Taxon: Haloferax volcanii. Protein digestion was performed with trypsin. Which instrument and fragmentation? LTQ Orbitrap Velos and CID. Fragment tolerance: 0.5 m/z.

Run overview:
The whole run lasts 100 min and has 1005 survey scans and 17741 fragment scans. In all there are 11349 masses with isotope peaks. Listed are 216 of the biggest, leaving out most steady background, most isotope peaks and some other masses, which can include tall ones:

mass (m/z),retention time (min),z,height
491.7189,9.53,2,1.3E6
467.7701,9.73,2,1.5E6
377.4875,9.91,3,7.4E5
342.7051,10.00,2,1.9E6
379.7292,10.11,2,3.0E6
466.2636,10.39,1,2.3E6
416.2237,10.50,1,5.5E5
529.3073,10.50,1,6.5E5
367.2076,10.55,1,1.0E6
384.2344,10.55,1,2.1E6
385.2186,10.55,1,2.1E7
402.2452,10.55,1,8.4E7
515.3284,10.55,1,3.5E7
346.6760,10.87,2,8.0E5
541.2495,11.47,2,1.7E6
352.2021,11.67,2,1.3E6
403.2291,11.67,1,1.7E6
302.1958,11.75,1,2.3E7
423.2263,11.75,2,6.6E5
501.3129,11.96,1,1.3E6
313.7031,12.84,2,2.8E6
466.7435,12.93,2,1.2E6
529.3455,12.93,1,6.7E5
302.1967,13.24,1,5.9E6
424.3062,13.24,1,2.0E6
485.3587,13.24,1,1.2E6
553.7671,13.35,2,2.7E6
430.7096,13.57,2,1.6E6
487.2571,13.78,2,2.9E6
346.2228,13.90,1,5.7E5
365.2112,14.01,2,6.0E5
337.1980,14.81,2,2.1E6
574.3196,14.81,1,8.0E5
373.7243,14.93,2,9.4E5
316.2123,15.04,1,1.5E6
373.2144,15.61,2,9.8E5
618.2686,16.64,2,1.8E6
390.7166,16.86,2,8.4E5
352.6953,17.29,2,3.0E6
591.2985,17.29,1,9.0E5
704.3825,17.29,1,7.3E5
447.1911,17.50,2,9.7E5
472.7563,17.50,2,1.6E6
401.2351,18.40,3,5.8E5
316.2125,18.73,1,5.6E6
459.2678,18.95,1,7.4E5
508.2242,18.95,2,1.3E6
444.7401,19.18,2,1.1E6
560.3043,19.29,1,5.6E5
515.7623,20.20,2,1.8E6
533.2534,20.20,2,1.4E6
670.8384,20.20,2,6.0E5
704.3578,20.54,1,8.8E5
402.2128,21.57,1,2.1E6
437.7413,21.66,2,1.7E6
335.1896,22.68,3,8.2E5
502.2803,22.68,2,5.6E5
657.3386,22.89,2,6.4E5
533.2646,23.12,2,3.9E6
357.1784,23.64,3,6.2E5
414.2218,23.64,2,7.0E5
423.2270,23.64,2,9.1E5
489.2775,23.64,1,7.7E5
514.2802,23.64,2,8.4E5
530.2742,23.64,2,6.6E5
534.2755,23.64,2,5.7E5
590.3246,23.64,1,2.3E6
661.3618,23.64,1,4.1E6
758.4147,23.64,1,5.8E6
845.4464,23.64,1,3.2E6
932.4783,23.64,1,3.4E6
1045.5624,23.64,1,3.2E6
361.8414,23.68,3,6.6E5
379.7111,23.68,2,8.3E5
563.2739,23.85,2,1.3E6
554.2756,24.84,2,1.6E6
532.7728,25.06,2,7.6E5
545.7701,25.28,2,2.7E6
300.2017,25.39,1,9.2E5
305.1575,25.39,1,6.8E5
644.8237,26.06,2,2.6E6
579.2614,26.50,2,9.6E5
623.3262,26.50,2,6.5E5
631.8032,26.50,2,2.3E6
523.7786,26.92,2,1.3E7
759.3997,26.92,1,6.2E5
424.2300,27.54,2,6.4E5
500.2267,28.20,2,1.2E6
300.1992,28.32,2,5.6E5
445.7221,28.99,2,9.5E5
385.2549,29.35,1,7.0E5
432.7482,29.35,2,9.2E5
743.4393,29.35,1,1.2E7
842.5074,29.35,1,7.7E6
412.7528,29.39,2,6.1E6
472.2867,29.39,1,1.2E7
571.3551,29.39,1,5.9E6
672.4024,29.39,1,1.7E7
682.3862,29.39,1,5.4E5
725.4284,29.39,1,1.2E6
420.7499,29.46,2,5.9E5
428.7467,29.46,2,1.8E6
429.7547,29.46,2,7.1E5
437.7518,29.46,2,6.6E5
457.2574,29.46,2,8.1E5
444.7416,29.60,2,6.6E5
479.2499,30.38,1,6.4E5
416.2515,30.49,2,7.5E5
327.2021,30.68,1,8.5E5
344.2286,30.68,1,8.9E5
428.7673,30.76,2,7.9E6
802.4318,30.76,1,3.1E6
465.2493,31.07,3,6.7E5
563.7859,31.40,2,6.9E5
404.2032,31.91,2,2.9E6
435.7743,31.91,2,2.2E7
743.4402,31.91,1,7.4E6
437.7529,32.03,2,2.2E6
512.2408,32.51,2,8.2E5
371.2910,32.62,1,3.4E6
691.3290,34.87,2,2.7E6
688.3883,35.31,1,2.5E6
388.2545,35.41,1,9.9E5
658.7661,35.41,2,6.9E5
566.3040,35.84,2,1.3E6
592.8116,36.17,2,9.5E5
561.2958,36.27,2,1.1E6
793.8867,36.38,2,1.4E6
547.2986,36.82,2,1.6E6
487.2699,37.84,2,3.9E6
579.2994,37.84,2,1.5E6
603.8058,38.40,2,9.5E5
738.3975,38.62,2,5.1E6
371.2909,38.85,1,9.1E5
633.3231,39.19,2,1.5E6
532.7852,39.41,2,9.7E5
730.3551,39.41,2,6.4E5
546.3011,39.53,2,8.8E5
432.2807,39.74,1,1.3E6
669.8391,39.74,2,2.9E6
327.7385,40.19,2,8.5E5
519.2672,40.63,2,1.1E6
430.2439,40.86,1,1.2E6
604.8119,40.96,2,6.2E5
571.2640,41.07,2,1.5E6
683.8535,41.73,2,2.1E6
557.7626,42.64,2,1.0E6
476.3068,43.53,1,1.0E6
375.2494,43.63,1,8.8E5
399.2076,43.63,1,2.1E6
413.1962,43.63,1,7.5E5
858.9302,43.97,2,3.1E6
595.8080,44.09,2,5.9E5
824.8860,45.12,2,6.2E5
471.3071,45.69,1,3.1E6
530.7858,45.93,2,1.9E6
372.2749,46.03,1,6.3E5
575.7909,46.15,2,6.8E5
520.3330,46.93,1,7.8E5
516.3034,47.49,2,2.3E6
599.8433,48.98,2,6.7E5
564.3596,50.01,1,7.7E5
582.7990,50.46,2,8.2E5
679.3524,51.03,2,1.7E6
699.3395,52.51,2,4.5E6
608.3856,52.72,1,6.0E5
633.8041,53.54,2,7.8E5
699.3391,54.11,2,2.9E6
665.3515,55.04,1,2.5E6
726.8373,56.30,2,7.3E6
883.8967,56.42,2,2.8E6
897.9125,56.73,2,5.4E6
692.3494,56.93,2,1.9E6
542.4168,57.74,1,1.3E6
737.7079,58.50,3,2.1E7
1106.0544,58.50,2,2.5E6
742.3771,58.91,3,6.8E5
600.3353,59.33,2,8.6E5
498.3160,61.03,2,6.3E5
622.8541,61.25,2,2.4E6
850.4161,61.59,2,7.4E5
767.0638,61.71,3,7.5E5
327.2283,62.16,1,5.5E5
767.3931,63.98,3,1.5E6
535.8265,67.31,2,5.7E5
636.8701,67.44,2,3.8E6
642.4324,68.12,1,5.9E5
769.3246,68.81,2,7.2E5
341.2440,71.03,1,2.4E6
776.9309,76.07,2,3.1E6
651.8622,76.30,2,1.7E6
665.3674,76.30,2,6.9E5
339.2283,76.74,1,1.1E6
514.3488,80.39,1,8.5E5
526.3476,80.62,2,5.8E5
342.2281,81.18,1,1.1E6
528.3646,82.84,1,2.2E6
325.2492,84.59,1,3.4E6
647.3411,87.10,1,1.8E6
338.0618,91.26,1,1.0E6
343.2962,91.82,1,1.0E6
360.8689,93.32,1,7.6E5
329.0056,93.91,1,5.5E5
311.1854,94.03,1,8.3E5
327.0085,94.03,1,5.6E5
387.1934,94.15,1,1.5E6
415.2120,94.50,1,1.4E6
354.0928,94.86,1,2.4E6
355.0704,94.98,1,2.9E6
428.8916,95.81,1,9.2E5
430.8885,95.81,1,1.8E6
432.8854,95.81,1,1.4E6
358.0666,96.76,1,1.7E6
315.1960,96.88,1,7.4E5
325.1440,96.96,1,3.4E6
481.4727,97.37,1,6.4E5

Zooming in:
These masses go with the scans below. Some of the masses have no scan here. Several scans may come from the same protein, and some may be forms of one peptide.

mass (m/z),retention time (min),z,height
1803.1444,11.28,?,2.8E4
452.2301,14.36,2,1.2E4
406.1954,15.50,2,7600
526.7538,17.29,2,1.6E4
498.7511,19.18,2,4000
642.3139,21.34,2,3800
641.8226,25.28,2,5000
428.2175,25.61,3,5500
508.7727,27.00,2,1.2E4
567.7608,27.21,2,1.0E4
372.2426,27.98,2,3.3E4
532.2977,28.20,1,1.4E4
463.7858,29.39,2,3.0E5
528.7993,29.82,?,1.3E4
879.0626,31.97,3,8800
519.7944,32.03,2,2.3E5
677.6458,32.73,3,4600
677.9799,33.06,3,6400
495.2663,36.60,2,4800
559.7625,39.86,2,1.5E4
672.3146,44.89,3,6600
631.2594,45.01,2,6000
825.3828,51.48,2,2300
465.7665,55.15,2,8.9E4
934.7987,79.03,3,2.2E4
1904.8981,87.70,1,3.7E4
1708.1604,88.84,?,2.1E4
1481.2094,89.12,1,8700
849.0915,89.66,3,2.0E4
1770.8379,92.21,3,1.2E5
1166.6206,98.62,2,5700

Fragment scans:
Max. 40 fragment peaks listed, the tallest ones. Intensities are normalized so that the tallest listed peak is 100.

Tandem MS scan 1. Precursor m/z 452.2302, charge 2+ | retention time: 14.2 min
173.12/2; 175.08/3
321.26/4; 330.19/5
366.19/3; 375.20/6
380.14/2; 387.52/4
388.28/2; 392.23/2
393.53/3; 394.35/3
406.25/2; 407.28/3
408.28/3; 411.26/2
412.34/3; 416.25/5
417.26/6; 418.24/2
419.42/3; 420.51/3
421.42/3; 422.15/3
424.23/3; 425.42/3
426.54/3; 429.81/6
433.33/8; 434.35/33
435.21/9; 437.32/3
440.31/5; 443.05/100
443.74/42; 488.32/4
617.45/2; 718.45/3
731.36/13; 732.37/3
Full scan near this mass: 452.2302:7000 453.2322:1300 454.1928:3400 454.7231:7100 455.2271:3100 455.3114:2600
What each peak is:
175.08,y1
375.20,y3
488.32,y4
731.36,y6
366.19,y6 2+
173.12,b2
416.25,b4
443.05,precursor-H2O 2+
732.37,y6 13C
First choice: TANELAER (0.99)
From: NOP58 family protein (JK351_09860, A0A8T5C0Y3)

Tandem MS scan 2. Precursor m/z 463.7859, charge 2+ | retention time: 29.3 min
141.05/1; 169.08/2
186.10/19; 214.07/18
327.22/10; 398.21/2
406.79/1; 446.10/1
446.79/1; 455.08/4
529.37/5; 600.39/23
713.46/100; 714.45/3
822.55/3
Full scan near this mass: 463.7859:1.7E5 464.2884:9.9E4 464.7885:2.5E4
What each peak is:
529.37,y5
600.39,y6
713.46,y7
214.07,b2
327.22,b3
398.21,b4
186.10,a2
714.45,y7 13C
First choice: NVIAPITAK (0.95)
From: Probable GTP-binding protein EngB (engB, A0A6C0V106)

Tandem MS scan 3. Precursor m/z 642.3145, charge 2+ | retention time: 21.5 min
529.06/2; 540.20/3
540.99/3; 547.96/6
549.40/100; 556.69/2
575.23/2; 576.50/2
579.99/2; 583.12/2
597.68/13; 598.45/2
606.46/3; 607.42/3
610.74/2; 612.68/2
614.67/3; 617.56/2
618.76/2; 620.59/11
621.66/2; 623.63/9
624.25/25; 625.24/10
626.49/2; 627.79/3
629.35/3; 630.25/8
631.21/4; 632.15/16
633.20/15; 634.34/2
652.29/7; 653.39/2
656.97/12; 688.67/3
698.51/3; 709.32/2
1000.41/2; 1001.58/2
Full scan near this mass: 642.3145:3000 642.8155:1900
What each peak is:
575.23,y5
632.15,y6
1000.41,y10
549.40,y11 2+
652.29,b7
709.32,b8
597.68,y12-H2O 2+
624.25,a7
653.39,b7 13C
First choice: ADPPATVGPSTDR (0.90)
From: Class I SAM-dependent methyltransferase (JK351_16785, A0A8T5D5U9)

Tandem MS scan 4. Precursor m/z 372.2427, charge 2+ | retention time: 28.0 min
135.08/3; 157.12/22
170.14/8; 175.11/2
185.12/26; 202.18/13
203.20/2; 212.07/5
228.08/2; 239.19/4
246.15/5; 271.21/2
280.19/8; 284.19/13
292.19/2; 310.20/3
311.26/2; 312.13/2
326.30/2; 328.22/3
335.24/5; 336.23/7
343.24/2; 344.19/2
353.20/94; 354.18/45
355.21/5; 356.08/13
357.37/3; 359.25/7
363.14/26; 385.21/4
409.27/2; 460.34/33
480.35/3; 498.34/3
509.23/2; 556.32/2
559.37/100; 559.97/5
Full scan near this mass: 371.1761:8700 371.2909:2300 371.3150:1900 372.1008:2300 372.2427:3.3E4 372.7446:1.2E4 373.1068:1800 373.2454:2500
What each peak is:
175.11,y1
246.15,y2
359.25,y3
460.34,y4
559.37,y5
280.19,y5 2+
185.12,b2
284.19,b3
385.21,b4
498.34,b5
480.35,b5-H2O
157.12,a2 or y1-H2O
363.14,precursor-H2O 2+
First choice: AIVTIAR (0.99)
From: Methyltransferase domain-containing protein (FQA18_05195, A0A558GD19)

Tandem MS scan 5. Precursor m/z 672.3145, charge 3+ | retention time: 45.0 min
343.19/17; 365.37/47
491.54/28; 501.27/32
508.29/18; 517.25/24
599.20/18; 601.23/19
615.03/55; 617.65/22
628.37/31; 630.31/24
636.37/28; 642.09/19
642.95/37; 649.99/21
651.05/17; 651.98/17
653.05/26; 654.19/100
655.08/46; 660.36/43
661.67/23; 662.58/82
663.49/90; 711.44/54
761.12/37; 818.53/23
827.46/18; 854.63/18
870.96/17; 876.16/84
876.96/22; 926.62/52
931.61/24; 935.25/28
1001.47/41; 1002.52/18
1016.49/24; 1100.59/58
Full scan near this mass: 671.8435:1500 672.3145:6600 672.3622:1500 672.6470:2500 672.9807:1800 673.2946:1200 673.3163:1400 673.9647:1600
What each peak is:
642.95,y11 2+
711.44,y12 2+
761.12,y13 2+
818.53,y14 2+
876.16,y15 2+
926.62,y16 2+
1016.49,b9
870.96,b15 2+
935.25,b16 2+
517.25,y4-NH3
First choice: YTDDVHGLDQSIHQMQK (0.99)
From: Methyltransferase domain-containing protein (FQA18_05195, A0A558GD19)

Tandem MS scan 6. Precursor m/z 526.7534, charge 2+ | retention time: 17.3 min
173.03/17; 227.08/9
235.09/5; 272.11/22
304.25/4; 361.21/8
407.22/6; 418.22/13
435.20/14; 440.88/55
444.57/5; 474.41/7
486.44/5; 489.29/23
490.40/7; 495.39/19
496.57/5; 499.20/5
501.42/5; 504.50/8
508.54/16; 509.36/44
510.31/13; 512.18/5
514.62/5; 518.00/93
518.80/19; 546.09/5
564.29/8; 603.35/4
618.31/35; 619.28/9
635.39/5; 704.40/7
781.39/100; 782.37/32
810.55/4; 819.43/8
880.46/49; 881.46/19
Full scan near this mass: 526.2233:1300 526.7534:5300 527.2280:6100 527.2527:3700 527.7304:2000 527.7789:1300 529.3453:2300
What each peak is:
304.25,y2
418.22,y3
489.29,y4
618.31,y5
781.39,y6
880.46,y7
440.88,y7 2+
173.03,b2
272.11,b3
435.20,b4
564.29,b5
635.39,b6
407.22,a4
518.00,precursor-H2O 2+
490.40,y4 13C
619.28,y5 13C
782.37,y6 13C
881.46,y7 13C
First choice: TAVYEANER (0.99)
From: Heme-binding protein (FQA18_01475, A0A558GF54)

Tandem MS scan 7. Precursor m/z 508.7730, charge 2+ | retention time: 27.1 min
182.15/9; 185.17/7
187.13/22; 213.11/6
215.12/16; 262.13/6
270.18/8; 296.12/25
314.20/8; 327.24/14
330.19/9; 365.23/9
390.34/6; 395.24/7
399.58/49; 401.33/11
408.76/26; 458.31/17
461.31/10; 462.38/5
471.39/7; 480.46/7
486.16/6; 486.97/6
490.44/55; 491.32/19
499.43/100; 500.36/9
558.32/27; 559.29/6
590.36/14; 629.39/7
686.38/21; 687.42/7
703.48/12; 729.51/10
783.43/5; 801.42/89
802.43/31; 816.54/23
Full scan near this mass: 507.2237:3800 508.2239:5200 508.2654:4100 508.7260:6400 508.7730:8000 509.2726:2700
What each peak is:
390.34,y3
461.31,y4
590.36,y5
703.48,y6
816.54,y7
408.76,y7 2+
314.20,b3
686.38,y6-NH3
296.12,b3-H2O
499.43,precursor-H2O 2+
687.42,y6-NH3 13C
First choice: AEILEATNR (0.99)
From: TetR/AcrR family transcriptional regulator (JK351_15490, A0A8T5CEM7)

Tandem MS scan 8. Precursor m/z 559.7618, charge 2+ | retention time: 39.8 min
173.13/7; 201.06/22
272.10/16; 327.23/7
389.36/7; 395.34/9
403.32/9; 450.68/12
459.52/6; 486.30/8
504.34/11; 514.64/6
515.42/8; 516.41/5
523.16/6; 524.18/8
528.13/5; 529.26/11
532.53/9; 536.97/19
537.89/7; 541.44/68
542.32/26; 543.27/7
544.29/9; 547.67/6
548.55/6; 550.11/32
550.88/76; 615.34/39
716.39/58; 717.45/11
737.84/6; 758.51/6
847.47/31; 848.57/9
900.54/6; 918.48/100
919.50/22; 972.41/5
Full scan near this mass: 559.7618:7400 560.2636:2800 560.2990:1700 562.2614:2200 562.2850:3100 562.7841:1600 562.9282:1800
What each peak is:
395.34,y3
615.34,y5
716.39,y6
847.47,y7
918.48,y8
524.18,y9 2+
201.06,b2
272.10,b3
403.32,b4
504.34,b5
972.41,b9
900.54,y8-H2O
515.42,y9-H2O 2+
486.30,b5-H2O
173.13,a2
550.88,precursor-H2O 2+
717.45,y6 13C
848.57,y7 13C
919.50,y8 13C
First choice: AEAMTGYFTK (0.99)
From: NH(3)-dependent NAD(+) synthetase (nadE, A0A384KQE0)

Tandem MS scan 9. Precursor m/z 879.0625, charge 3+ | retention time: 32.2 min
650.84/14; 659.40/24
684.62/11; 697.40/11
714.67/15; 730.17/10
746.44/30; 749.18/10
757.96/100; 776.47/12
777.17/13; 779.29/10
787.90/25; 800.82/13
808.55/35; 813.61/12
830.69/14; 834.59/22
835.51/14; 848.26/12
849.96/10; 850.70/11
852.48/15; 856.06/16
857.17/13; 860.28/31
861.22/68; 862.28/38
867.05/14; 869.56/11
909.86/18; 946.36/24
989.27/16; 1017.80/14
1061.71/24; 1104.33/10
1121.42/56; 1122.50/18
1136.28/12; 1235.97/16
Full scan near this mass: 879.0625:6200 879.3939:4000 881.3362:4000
What each peak is:
746.44,y8
946.36,y10
1061.71,y11
757.96,y15 2+
850.70,y17 2+
1121.42,b11
787.90,b15 2+
989.27,b19 2+
1017.80,b20 2+
659.40,y7 or b13 2+
1122.50,b11 13C
First choice: IHDPDGDADGQPVEQDAESGGPTTVK (0.90)
From: S1 RNA-binding domain-containing protein (JK351_16255, A0A8T5CIK7)

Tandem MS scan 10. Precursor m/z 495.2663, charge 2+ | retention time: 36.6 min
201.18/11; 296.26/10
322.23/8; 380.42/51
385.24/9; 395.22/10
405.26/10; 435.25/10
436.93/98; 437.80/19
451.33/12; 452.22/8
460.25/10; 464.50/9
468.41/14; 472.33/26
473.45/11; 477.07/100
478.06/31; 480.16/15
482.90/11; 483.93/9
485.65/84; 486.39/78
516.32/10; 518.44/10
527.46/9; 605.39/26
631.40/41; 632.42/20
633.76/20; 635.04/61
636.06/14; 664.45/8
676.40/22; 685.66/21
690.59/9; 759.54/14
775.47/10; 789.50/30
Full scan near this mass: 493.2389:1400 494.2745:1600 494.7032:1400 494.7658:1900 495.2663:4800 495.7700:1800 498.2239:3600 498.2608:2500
What each peak is:
405.26,y3
518.44,y4
605.39,y5
676.40,y6
789.50,y7
395.22,y7 2+
201.18,b2
385.24,b4
472.33,b5
296.26,b3-H2O
486.39,precursor-H2O 2+
473.45,b5 13C
First choice: VTLASIDDR (0.99)
From: S1 RNA-binding domain-containing protein (JK351_16255, A0A8T5CIK7)

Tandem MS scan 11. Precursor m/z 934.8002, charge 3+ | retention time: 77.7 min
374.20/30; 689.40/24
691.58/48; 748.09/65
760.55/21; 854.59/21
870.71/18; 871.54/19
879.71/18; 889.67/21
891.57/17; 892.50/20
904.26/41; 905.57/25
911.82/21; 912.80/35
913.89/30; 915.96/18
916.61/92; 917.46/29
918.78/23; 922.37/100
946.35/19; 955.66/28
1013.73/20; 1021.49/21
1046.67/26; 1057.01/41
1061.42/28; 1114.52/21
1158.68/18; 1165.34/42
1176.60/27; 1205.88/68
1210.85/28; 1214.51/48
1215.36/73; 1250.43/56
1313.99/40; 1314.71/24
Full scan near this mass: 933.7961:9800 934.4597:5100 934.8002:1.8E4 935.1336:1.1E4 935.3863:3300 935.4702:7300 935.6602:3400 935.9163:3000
What each peak is:
374.20,y3
689.40,y6
760.55,y7
889.67,y8
1061.42,y10
1176.60,y11
1021.49,b18 2+
1057.01,b19 2+
1114.52,b20 2+
1165.34,b21 2+
1214.51,b22 2+
1250.43,b23 2+
1313.99,b24 2+
1158.68,y11-H2O
691.58,b12-H2O 2+
748.09,b13-H2O 2+
1205.88,b22-H2O 2+
First choice: RGELQIETEELTILDGDEADTVAQR via the M+1 peak (0.90)
From: S1 RNA-binding domain-containing protein (JK351_16255, A0A8T5CIK7)

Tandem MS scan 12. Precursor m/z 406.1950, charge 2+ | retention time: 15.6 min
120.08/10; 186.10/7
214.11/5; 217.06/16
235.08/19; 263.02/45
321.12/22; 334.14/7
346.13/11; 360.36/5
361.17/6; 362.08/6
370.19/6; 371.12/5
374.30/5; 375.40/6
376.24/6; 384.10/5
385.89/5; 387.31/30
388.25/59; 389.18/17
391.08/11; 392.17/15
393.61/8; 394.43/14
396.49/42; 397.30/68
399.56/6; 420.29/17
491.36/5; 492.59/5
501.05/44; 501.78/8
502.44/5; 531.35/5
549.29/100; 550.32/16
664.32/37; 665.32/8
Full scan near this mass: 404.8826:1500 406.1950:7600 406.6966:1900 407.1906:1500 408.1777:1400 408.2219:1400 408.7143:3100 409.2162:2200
What each peak is:
321.12,y3
420.29,y4
549.29,y5
664.32,y6
263.02,b2
392.17,b3
491.36,b4
665.32,b6
217.06,y2-NH3
531.35,y5-H2O
235.08,a2
397.30,precursor-H2O 2+
550.32,y5 13C
First choice: FDEVSSK (0.99)
From: Heme-binding protein (FQA18_01475, A0A558GF54)

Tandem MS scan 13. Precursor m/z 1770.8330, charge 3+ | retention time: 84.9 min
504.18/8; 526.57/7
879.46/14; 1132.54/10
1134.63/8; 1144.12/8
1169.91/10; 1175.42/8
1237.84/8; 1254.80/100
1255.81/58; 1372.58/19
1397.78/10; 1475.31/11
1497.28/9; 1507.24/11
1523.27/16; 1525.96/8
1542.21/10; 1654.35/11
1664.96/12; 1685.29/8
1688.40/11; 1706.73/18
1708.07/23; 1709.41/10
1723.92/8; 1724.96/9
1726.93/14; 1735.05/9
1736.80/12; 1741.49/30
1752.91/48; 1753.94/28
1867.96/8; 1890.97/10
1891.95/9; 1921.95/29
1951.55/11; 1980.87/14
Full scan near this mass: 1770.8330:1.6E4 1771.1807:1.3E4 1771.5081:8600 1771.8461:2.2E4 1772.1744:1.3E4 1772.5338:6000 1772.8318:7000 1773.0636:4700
What each peak is: -
First choice: not identified

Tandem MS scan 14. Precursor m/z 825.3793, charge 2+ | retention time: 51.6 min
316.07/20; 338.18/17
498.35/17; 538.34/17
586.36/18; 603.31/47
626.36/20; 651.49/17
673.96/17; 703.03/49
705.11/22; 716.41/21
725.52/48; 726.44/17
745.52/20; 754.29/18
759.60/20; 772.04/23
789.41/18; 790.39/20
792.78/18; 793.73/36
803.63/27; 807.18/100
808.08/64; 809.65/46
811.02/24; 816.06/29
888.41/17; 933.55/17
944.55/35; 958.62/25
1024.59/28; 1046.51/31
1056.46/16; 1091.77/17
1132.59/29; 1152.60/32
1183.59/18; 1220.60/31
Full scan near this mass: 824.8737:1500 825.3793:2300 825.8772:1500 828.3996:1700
What each peak is:
603.31,y5
716.41,y6
944.55,y8
1220.60,y10
703.03,y12 2+
316.07,b3
933.55,b8
1046.51,b9
586.36,y5-NH3
790.39,a7
816.06,precursor-H2O 2+
First choice: DEALEM(+15.99)LDIQQGDR via the M+1 peak (0.99)
From: Methyltransferase domain-containing protein (FQA18_05195, A0A558GD19)

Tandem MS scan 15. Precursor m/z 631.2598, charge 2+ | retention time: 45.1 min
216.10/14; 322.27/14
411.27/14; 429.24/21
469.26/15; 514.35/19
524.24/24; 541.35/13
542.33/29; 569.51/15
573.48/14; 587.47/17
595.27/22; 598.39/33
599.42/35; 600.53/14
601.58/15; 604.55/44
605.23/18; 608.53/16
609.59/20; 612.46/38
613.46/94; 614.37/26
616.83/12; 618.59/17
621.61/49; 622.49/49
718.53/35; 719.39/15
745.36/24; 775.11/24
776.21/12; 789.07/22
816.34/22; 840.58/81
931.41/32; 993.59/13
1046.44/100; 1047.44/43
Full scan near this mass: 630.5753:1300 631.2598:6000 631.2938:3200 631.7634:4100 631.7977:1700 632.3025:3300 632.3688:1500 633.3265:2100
What each peak is:
322.27,y2
469.26,y3
598.39,y4
745.36,y5
816.34,y6
931.41,y7
1046.44,y8
216.10,b2
429.24,b4-NH3
622.49,precursor-H2O 2+
1047.44,y8 13C
First choice: SQDDAM(+15.99)EFFR (0.99)
From: Heme-binding protein (FQA18_01475, A0A558GF54)

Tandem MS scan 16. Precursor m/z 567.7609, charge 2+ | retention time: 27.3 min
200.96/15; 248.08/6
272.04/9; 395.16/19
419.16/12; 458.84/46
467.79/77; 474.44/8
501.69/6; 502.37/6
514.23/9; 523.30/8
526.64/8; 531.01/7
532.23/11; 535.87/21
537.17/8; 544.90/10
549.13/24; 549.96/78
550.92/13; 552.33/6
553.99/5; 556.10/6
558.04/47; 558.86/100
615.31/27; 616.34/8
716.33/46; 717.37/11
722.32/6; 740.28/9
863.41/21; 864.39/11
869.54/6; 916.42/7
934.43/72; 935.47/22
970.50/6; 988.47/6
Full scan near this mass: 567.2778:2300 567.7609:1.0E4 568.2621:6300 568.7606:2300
Relative to scan 8, the neutral mass is about 16.00 Da heavier. Recurring here: scan 8's b2, b3, y3, y5 and y6. Shifted by that mass, divided by the ion's charge: scan 8's b4 to 419.16, b9 to 988.47, y7 to 863.41, y8 to 934.43, y9 2+ to 532.23.
What each peak is:
248.08,y2
395.16,y3
615.31,y5
716.33,y6
863.41,y7
934.43,y8
467.79,y8 2+
532.23,y9 2+
200.96,b2
272.04,b3
419.16,b4
740.28,b7
988.47,b9
916.42,y8-H2O
458.84,y8-H2O 2+
523.30,y9-H2O 2+
722.32,b7-H2O
970.50,b9-H2O
558.86,precursor-H2O 2+
616.34,y5 13C
717.37,y6 13C
864.39,y7 13C
935.47,y8 13C
First choice: AEAM(+15.99)TGYFTK (0.99)
From: NH(3)-dependent NAD(+) synthetase (nadE, A0A384KQE0)

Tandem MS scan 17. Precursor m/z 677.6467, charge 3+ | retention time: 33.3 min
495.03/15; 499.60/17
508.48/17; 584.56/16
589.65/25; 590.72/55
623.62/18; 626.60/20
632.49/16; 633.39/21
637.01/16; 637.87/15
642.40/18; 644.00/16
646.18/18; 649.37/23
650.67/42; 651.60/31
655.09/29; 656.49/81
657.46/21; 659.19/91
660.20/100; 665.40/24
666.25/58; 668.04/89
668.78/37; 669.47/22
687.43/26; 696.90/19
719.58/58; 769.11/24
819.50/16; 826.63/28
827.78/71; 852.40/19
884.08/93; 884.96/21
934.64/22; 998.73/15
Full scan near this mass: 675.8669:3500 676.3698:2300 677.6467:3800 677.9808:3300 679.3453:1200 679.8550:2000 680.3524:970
Compared with scan 5, this peptide measures about 16.00 Da heavier. Moved by the same mass, divided by the ion's charge: scan 5's y11 2+ to 650.67, y12 2+ to 719.58, y13 2+ to 769.11, y14 2+ to 826.63, y15 2+ to 884.08.
What each peak is:
687.43,y5
508.48,y8 2+
650.67,y11 2+
719.58,y12 2+
769.11,y13 2+
826.63,y14 2+
884.08,y15 2+
495.03,b4
First choice: YTDDVHGLDQSIHQM(+15.99)QK (0.99)
From: Methyltransferase domain-containing protein (FQA18_05195, A0A558GD19)

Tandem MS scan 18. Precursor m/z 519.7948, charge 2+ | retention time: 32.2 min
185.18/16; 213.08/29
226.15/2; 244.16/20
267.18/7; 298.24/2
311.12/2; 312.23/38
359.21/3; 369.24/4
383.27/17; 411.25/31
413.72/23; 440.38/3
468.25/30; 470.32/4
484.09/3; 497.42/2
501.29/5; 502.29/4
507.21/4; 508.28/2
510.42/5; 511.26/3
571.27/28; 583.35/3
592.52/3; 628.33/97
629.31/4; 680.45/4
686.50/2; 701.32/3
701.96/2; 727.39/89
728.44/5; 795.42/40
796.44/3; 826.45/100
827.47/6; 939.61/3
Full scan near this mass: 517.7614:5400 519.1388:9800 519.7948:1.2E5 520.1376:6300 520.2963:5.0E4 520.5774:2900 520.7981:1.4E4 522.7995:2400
What each peak is:
244.16,y2
359.21,y3
571.27,y5
628.33,y6
727.39,y7
826.45,y8
413.72,y8 2+
939.61,y9
470.32,y9 2+
213.08,b2
312.23,b3
411.25,b4
468.25,b5
680.45,b7
795.42,b8
226.15,y2-H2O
185.18,a2
383.27,a4
440.38,a5
629.31,y6 13C
728.44,y7 13C
796.44,b8 13C
827.47,y8 13C
First choice: VLVVGPDDPK (0.99)
From: Methyltransferase domain-containing protein (FQA18_05195, A0A558GD19)

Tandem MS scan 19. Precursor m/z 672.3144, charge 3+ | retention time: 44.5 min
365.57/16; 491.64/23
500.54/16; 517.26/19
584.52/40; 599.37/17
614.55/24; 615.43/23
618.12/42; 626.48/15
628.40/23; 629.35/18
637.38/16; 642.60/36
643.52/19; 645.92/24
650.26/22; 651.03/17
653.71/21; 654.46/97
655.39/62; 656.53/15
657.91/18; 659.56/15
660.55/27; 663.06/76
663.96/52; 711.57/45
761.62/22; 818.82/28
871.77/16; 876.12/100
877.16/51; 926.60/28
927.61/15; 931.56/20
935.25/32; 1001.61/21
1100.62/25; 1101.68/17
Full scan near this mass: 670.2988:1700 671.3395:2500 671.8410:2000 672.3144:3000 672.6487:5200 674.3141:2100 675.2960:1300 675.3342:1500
Same precursor as scan 5 and at about the same time. Shared peaks include that scan's b16 2+, y11 2+, y12 2+, y14 2+ and y15 2+.
What each peak is:
500.54,y8 2+
614.55,y10 2+
642.60,y11 2+
711.57,y12 2+
818.82,y14 2+
876.12,y15 2+
584.52,y15 3+
618.12,y16 3+
935.25,b16 2+
517.26,y4-NH3
First choice: YTDDVHGLDQSIHQMQK (0.99)
From: Methyltransferase domain-containing protein (FQA18_05195, A0A558GD19)

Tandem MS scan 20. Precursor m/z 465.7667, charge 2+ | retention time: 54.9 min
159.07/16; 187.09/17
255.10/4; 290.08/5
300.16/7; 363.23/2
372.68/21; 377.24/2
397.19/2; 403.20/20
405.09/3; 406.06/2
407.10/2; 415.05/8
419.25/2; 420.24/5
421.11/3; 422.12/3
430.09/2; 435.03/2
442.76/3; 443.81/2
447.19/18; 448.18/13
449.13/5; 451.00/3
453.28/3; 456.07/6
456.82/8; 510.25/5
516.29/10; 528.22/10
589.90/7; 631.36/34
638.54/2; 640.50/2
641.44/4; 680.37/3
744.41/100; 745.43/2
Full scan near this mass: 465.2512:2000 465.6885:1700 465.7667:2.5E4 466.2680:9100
What each peak is:
290.08,y2
403.20,y3
516.29,y4
631.36,y5
744.41,y6
372.68,y6 2+
187.09,b2
300.16,b3
415.05,b4
528.22,b5
641.44,b6
397.19,b4-H2O
510.25,b5-H2O
159.07,a2
456.82,precursor-H2O 2+
745.43,y6 13C
First choice: SVIDIIDR (0.99)
From: Probable GTP-binding protein EngB (engB, A0A6C0V106)

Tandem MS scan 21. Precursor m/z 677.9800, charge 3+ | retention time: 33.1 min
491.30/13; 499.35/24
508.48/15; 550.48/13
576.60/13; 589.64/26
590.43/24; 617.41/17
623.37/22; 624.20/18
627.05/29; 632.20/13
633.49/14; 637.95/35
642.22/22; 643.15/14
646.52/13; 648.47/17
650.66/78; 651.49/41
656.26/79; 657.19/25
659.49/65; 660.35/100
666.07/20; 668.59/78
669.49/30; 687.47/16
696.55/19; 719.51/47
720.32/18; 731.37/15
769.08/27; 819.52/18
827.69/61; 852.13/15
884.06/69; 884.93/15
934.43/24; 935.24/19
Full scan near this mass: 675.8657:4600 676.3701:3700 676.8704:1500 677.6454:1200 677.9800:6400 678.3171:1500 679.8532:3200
What each peak is:
687.47,y5
508.48,y8 2+
650.66,y11 2+
719.51,y12 2+
769.08,y13 2+
884.06,y15 2+
731.37,b6
First choice: YTDDVHGLDQSIHQM(+15.99)QK via the M+1 peak (0.99)
From: Methyltransferase domain-containing protein (FQA18_05195, A0A558GD19)

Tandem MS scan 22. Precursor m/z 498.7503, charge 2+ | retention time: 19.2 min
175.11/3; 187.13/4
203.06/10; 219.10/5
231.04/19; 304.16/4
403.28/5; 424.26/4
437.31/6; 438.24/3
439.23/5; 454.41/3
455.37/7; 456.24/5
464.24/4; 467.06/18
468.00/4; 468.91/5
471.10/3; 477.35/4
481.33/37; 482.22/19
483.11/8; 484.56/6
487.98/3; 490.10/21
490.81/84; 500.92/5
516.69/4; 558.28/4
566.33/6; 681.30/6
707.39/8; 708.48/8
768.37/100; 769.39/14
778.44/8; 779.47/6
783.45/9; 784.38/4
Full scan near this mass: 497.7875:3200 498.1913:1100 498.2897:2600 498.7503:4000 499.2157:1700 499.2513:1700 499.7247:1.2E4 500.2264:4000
What each peak is:
175.11,y1
437.31,y3
707.39,y6
778.44,y7
219.10,b2
490.10,precursor-H2O 2+
First choice: M(+15.99)AAGNVYVR (0.90)
From: NH(3)-dependent NAD(+) synthetase (nadE, A0A384KQE0)

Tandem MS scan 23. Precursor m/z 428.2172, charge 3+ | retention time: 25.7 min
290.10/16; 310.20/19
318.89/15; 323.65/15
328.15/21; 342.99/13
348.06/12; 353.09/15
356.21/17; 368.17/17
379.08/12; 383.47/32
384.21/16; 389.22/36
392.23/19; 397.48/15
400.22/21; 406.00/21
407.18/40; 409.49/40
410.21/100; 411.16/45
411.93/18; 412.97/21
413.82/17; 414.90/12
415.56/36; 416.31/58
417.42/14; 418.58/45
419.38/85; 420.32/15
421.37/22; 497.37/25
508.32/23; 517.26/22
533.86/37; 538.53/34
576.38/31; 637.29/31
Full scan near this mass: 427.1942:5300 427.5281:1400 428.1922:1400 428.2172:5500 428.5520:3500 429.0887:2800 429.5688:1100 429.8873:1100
What each peak is:
290.10,y2
389.22,y3
517.26,y4
323.65,y5 2+
407.18,b4
508.32,b5
637.29,b6
497.37,b9 2+
First choice: HLGVTEEQVDR (0.99)
From: NH(3)-dependent NAD(+) synthetase (nadE, A0A384KQE0)

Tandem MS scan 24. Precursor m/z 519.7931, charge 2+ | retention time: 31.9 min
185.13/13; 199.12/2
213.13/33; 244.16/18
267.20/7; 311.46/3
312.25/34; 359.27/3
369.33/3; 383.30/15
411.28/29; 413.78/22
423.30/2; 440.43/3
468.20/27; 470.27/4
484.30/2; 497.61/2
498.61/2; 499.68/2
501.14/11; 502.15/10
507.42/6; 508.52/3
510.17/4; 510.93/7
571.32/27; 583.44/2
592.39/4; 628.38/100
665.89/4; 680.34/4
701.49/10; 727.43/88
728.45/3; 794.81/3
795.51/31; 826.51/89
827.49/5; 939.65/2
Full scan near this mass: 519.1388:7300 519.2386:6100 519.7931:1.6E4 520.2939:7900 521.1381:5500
The same precursor as scan 18 and at about the same time. Shared peaks include that scan's y3, y5, y6, y7, y8, y8 2+, y9 and y9 2+.
What each peak is:
244.16,y2
359.27,y3
571.32,y5
628.38,y6
727.43,y7
826.51,y8
413.78,y8 2+
939.65,y9
470.27,y9 2+
213.13,b2
312.25,b3
411.28,b4
468.20,b5
680.34,b7
795.51,b8
185.13,a2
383.30,a4
440.43,a5
510.93,precursor-H2O 2+
728.45,y7 13C
827.49,y8 13C
First choice: VLVVGPDDPK (0.99)
From: Methyltransferase domain-containing protein (FQA18_05195, A0A558GD19)

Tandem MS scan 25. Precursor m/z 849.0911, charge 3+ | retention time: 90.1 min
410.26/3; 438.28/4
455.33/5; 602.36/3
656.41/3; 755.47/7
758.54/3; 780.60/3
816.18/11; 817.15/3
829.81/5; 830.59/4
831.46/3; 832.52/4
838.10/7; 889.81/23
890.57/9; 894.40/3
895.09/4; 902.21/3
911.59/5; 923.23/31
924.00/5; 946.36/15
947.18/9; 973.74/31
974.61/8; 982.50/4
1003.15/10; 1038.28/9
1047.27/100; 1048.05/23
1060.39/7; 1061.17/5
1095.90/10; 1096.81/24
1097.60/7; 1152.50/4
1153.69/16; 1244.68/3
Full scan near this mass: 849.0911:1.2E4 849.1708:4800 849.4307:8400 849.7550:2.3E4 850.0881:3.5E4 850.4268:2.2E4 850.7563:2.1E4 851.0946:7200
What each peak is:
816.18,y15 2+
889.81,y16 2+
946.36,y17 2+
1095.90,y20 2+
First choice: ELIADLLFDADEGLAGHVSEQFR (0.90)
From: S1 RNA-binding domain-containing protein (JK351_16255, A0A8T5CIK7)

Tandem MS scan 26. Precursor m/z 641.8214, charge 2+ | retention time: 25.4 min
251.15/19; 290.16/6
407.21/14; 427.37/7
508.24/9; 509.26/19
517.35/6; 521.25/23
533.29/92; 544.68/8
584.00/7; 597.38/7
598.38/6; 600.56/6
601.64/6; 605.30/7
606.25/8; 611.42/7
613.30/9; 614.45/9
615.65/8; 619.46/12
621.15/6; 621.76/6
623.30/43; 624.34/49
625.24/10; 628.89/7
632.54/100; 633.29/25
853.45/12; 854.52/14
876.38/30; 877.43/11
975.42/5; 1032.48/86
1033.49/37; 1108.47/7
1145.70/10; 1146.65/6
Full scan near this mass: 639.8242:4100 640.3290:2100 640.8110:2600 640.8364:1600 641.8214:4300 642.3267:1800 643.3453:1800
The same neutral mass as scan 23, in a different charge state and at about the same time. Shared peaks include that scan's b4, b5 and y4.
What each peak is:
517.35,y4
876.38,y7
1032.48,y9
1145.70,y10
251.15,b2
407.21,b4
508.24,b5
1108.47,b10
632.54,precursor-H2O 2+
1033.49,y9 13C
1146.65,y10 13C
First choice: HLGVTEEQVDR (0.99)
From: NH(3)-dependent NAD(+) synthetase (nadE, A0A384KQE0)

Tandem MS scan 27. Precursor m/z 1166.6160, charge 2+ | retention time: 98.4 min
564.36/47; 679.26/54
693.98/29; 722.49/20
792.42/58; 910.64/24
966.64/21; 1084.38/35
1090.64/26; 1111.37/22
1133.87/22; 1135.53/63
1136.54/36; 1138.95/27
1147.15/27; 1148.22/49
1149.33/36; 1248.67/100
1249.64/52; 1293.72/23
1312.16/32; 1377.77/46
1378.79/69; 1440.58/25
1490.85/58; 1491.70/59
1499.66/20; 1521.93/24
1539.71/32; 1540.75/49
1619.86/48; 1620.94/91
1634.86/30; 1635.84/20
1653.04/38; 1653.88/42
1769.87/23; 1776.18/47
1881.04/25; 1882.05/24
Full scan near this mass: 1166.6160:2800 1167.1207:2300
What each peak is: -
First choice: unidentified

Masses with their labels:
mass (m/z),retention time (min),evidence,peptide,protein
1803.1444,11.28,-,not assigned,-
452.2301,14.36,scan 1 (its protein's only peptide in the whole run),TANELAER,NOP58 family protein (A0A8T5C0Y3) (rests on one peptide)
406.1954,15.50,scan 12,FDEVSSK,Heme-binding protein (A0A558GF54)
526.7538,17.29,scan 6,TAVYEANER,Heme-binding protein (A0A558GF54)
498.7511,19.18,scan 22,M(+15.99)AAGNVYVR,nadE
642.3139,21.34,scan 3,ADPPATVGPSTDR,Class I SAM-dependent methyltransferase (A0A8T5D5U9)
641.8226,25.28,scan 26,HLGVTEEQVDR,nadE
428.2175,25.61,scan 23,HLGVTEEQVDR,nadE
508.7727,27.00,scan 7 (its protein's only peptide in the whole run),AEILEATNR,TetR/AcrR family transcriptional regulator (A0A8T5CEM7) (rests on one peptide)
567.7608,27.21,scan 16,AEAM(+15.99)TGYFTK,nadE
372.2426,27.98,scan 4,AIVTIAR,Methyltransferase domain-containing protein (A0A558GD19)
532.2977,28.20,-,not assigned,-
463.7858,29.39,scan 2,NVIAPITAK,engB
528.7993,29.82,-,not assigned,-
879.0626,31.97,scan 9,IHDPDGDADGQPVEQDAESGGPTTVK,S1 RNA-binding domain-containing protein (A0A8T5CIK7)
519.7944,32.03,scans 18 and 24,VLVVGPDDPK,Methyltransferase domain-containing protein (A0A558GD19)
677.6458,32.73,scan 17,YTDDVHGLDQSIHQM(+15.99)QK,Methyltransferase domain-containing protein (A0A558GD19)
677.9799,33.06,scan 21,YTDDVHGLDQSIHQM(+15.99)QK via the M+1 peak,Methyltransferase domain-containing protein (A0A558GD19)
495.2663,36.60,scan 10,VTLASIDDR,S1 RNA-binding domain-containing protein (A0A8T5CIK7)
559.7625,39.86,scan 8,AEAMTGYFTK,nadE
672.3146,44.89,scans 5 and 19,YTDDVHGLDQSIHQMQK,Methyltransferase domain-containing protein (A0A558GD19)
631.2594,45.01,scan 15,SQDDAM(+15.99)EFFR,Heme-binding protein (A0A558GF54)
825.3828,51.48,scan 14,DEALEM(+15.99)LDIQQGDR via the M+1 peak,Methyltransferase domain-containing protein (A0A558GD19)
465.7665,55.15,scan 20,SVIDIIDR,engB
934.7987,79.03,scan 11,RGELQIETEELTILDGDEADTVAQR via the M+1 peak,S1 RNA-binding domain-containing protein (A0A8T5CIK7)
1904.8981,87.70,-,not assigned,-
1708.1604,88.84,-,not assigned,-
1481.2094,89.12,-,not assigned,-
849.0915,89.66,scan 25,ELIADLLFDADEGLAGHVSEQFR,S1 RNA-binding domain-containing protein (A0A8T5CIK7)
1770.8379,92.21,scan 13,not assigned,-
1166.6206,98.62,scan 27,not assigned,-

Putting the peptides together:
- Scans 2 and 20: 2 peptides of Probable GTP-binding protein EngB (engB, A0A6C0V106). These scans cover residues 104-111 and 170-178 of its 205 residues.
- Scans 4, 5, 14, 17, 18, 19, 21 and 24: 4 peptides of Methyltransferase domain-containing protein (FQA18_05195, A0A558GD19). These scans cover residues 35-48, 66-82, 142-151 and 197-203 of its 207 residues.
- Scans 6, 12 and 15: 3 peptides of Heme-binding protein (FQA18_01475, A0A558GF54). These scans cover residues 225-231, 373-381 and 476-485 of its 510 residues.
- Scans 8, 16, 22, 23 and 26: 3 peptides of NH(3)-dependent NAD(+) synthetase (nadE, A0A384KQE0). These scans cover residues 124-132, 156-165 and 243-253 of its 276 residues.
- Scans 9, 10, 11 and 25: 4 peptides of S1 RNA-binding domain-containing protein (JK351_16255, A0A8T5CIK7). These scans cover residues 103-128, 234-242, 306-330 and 581-603 of its 729 residues.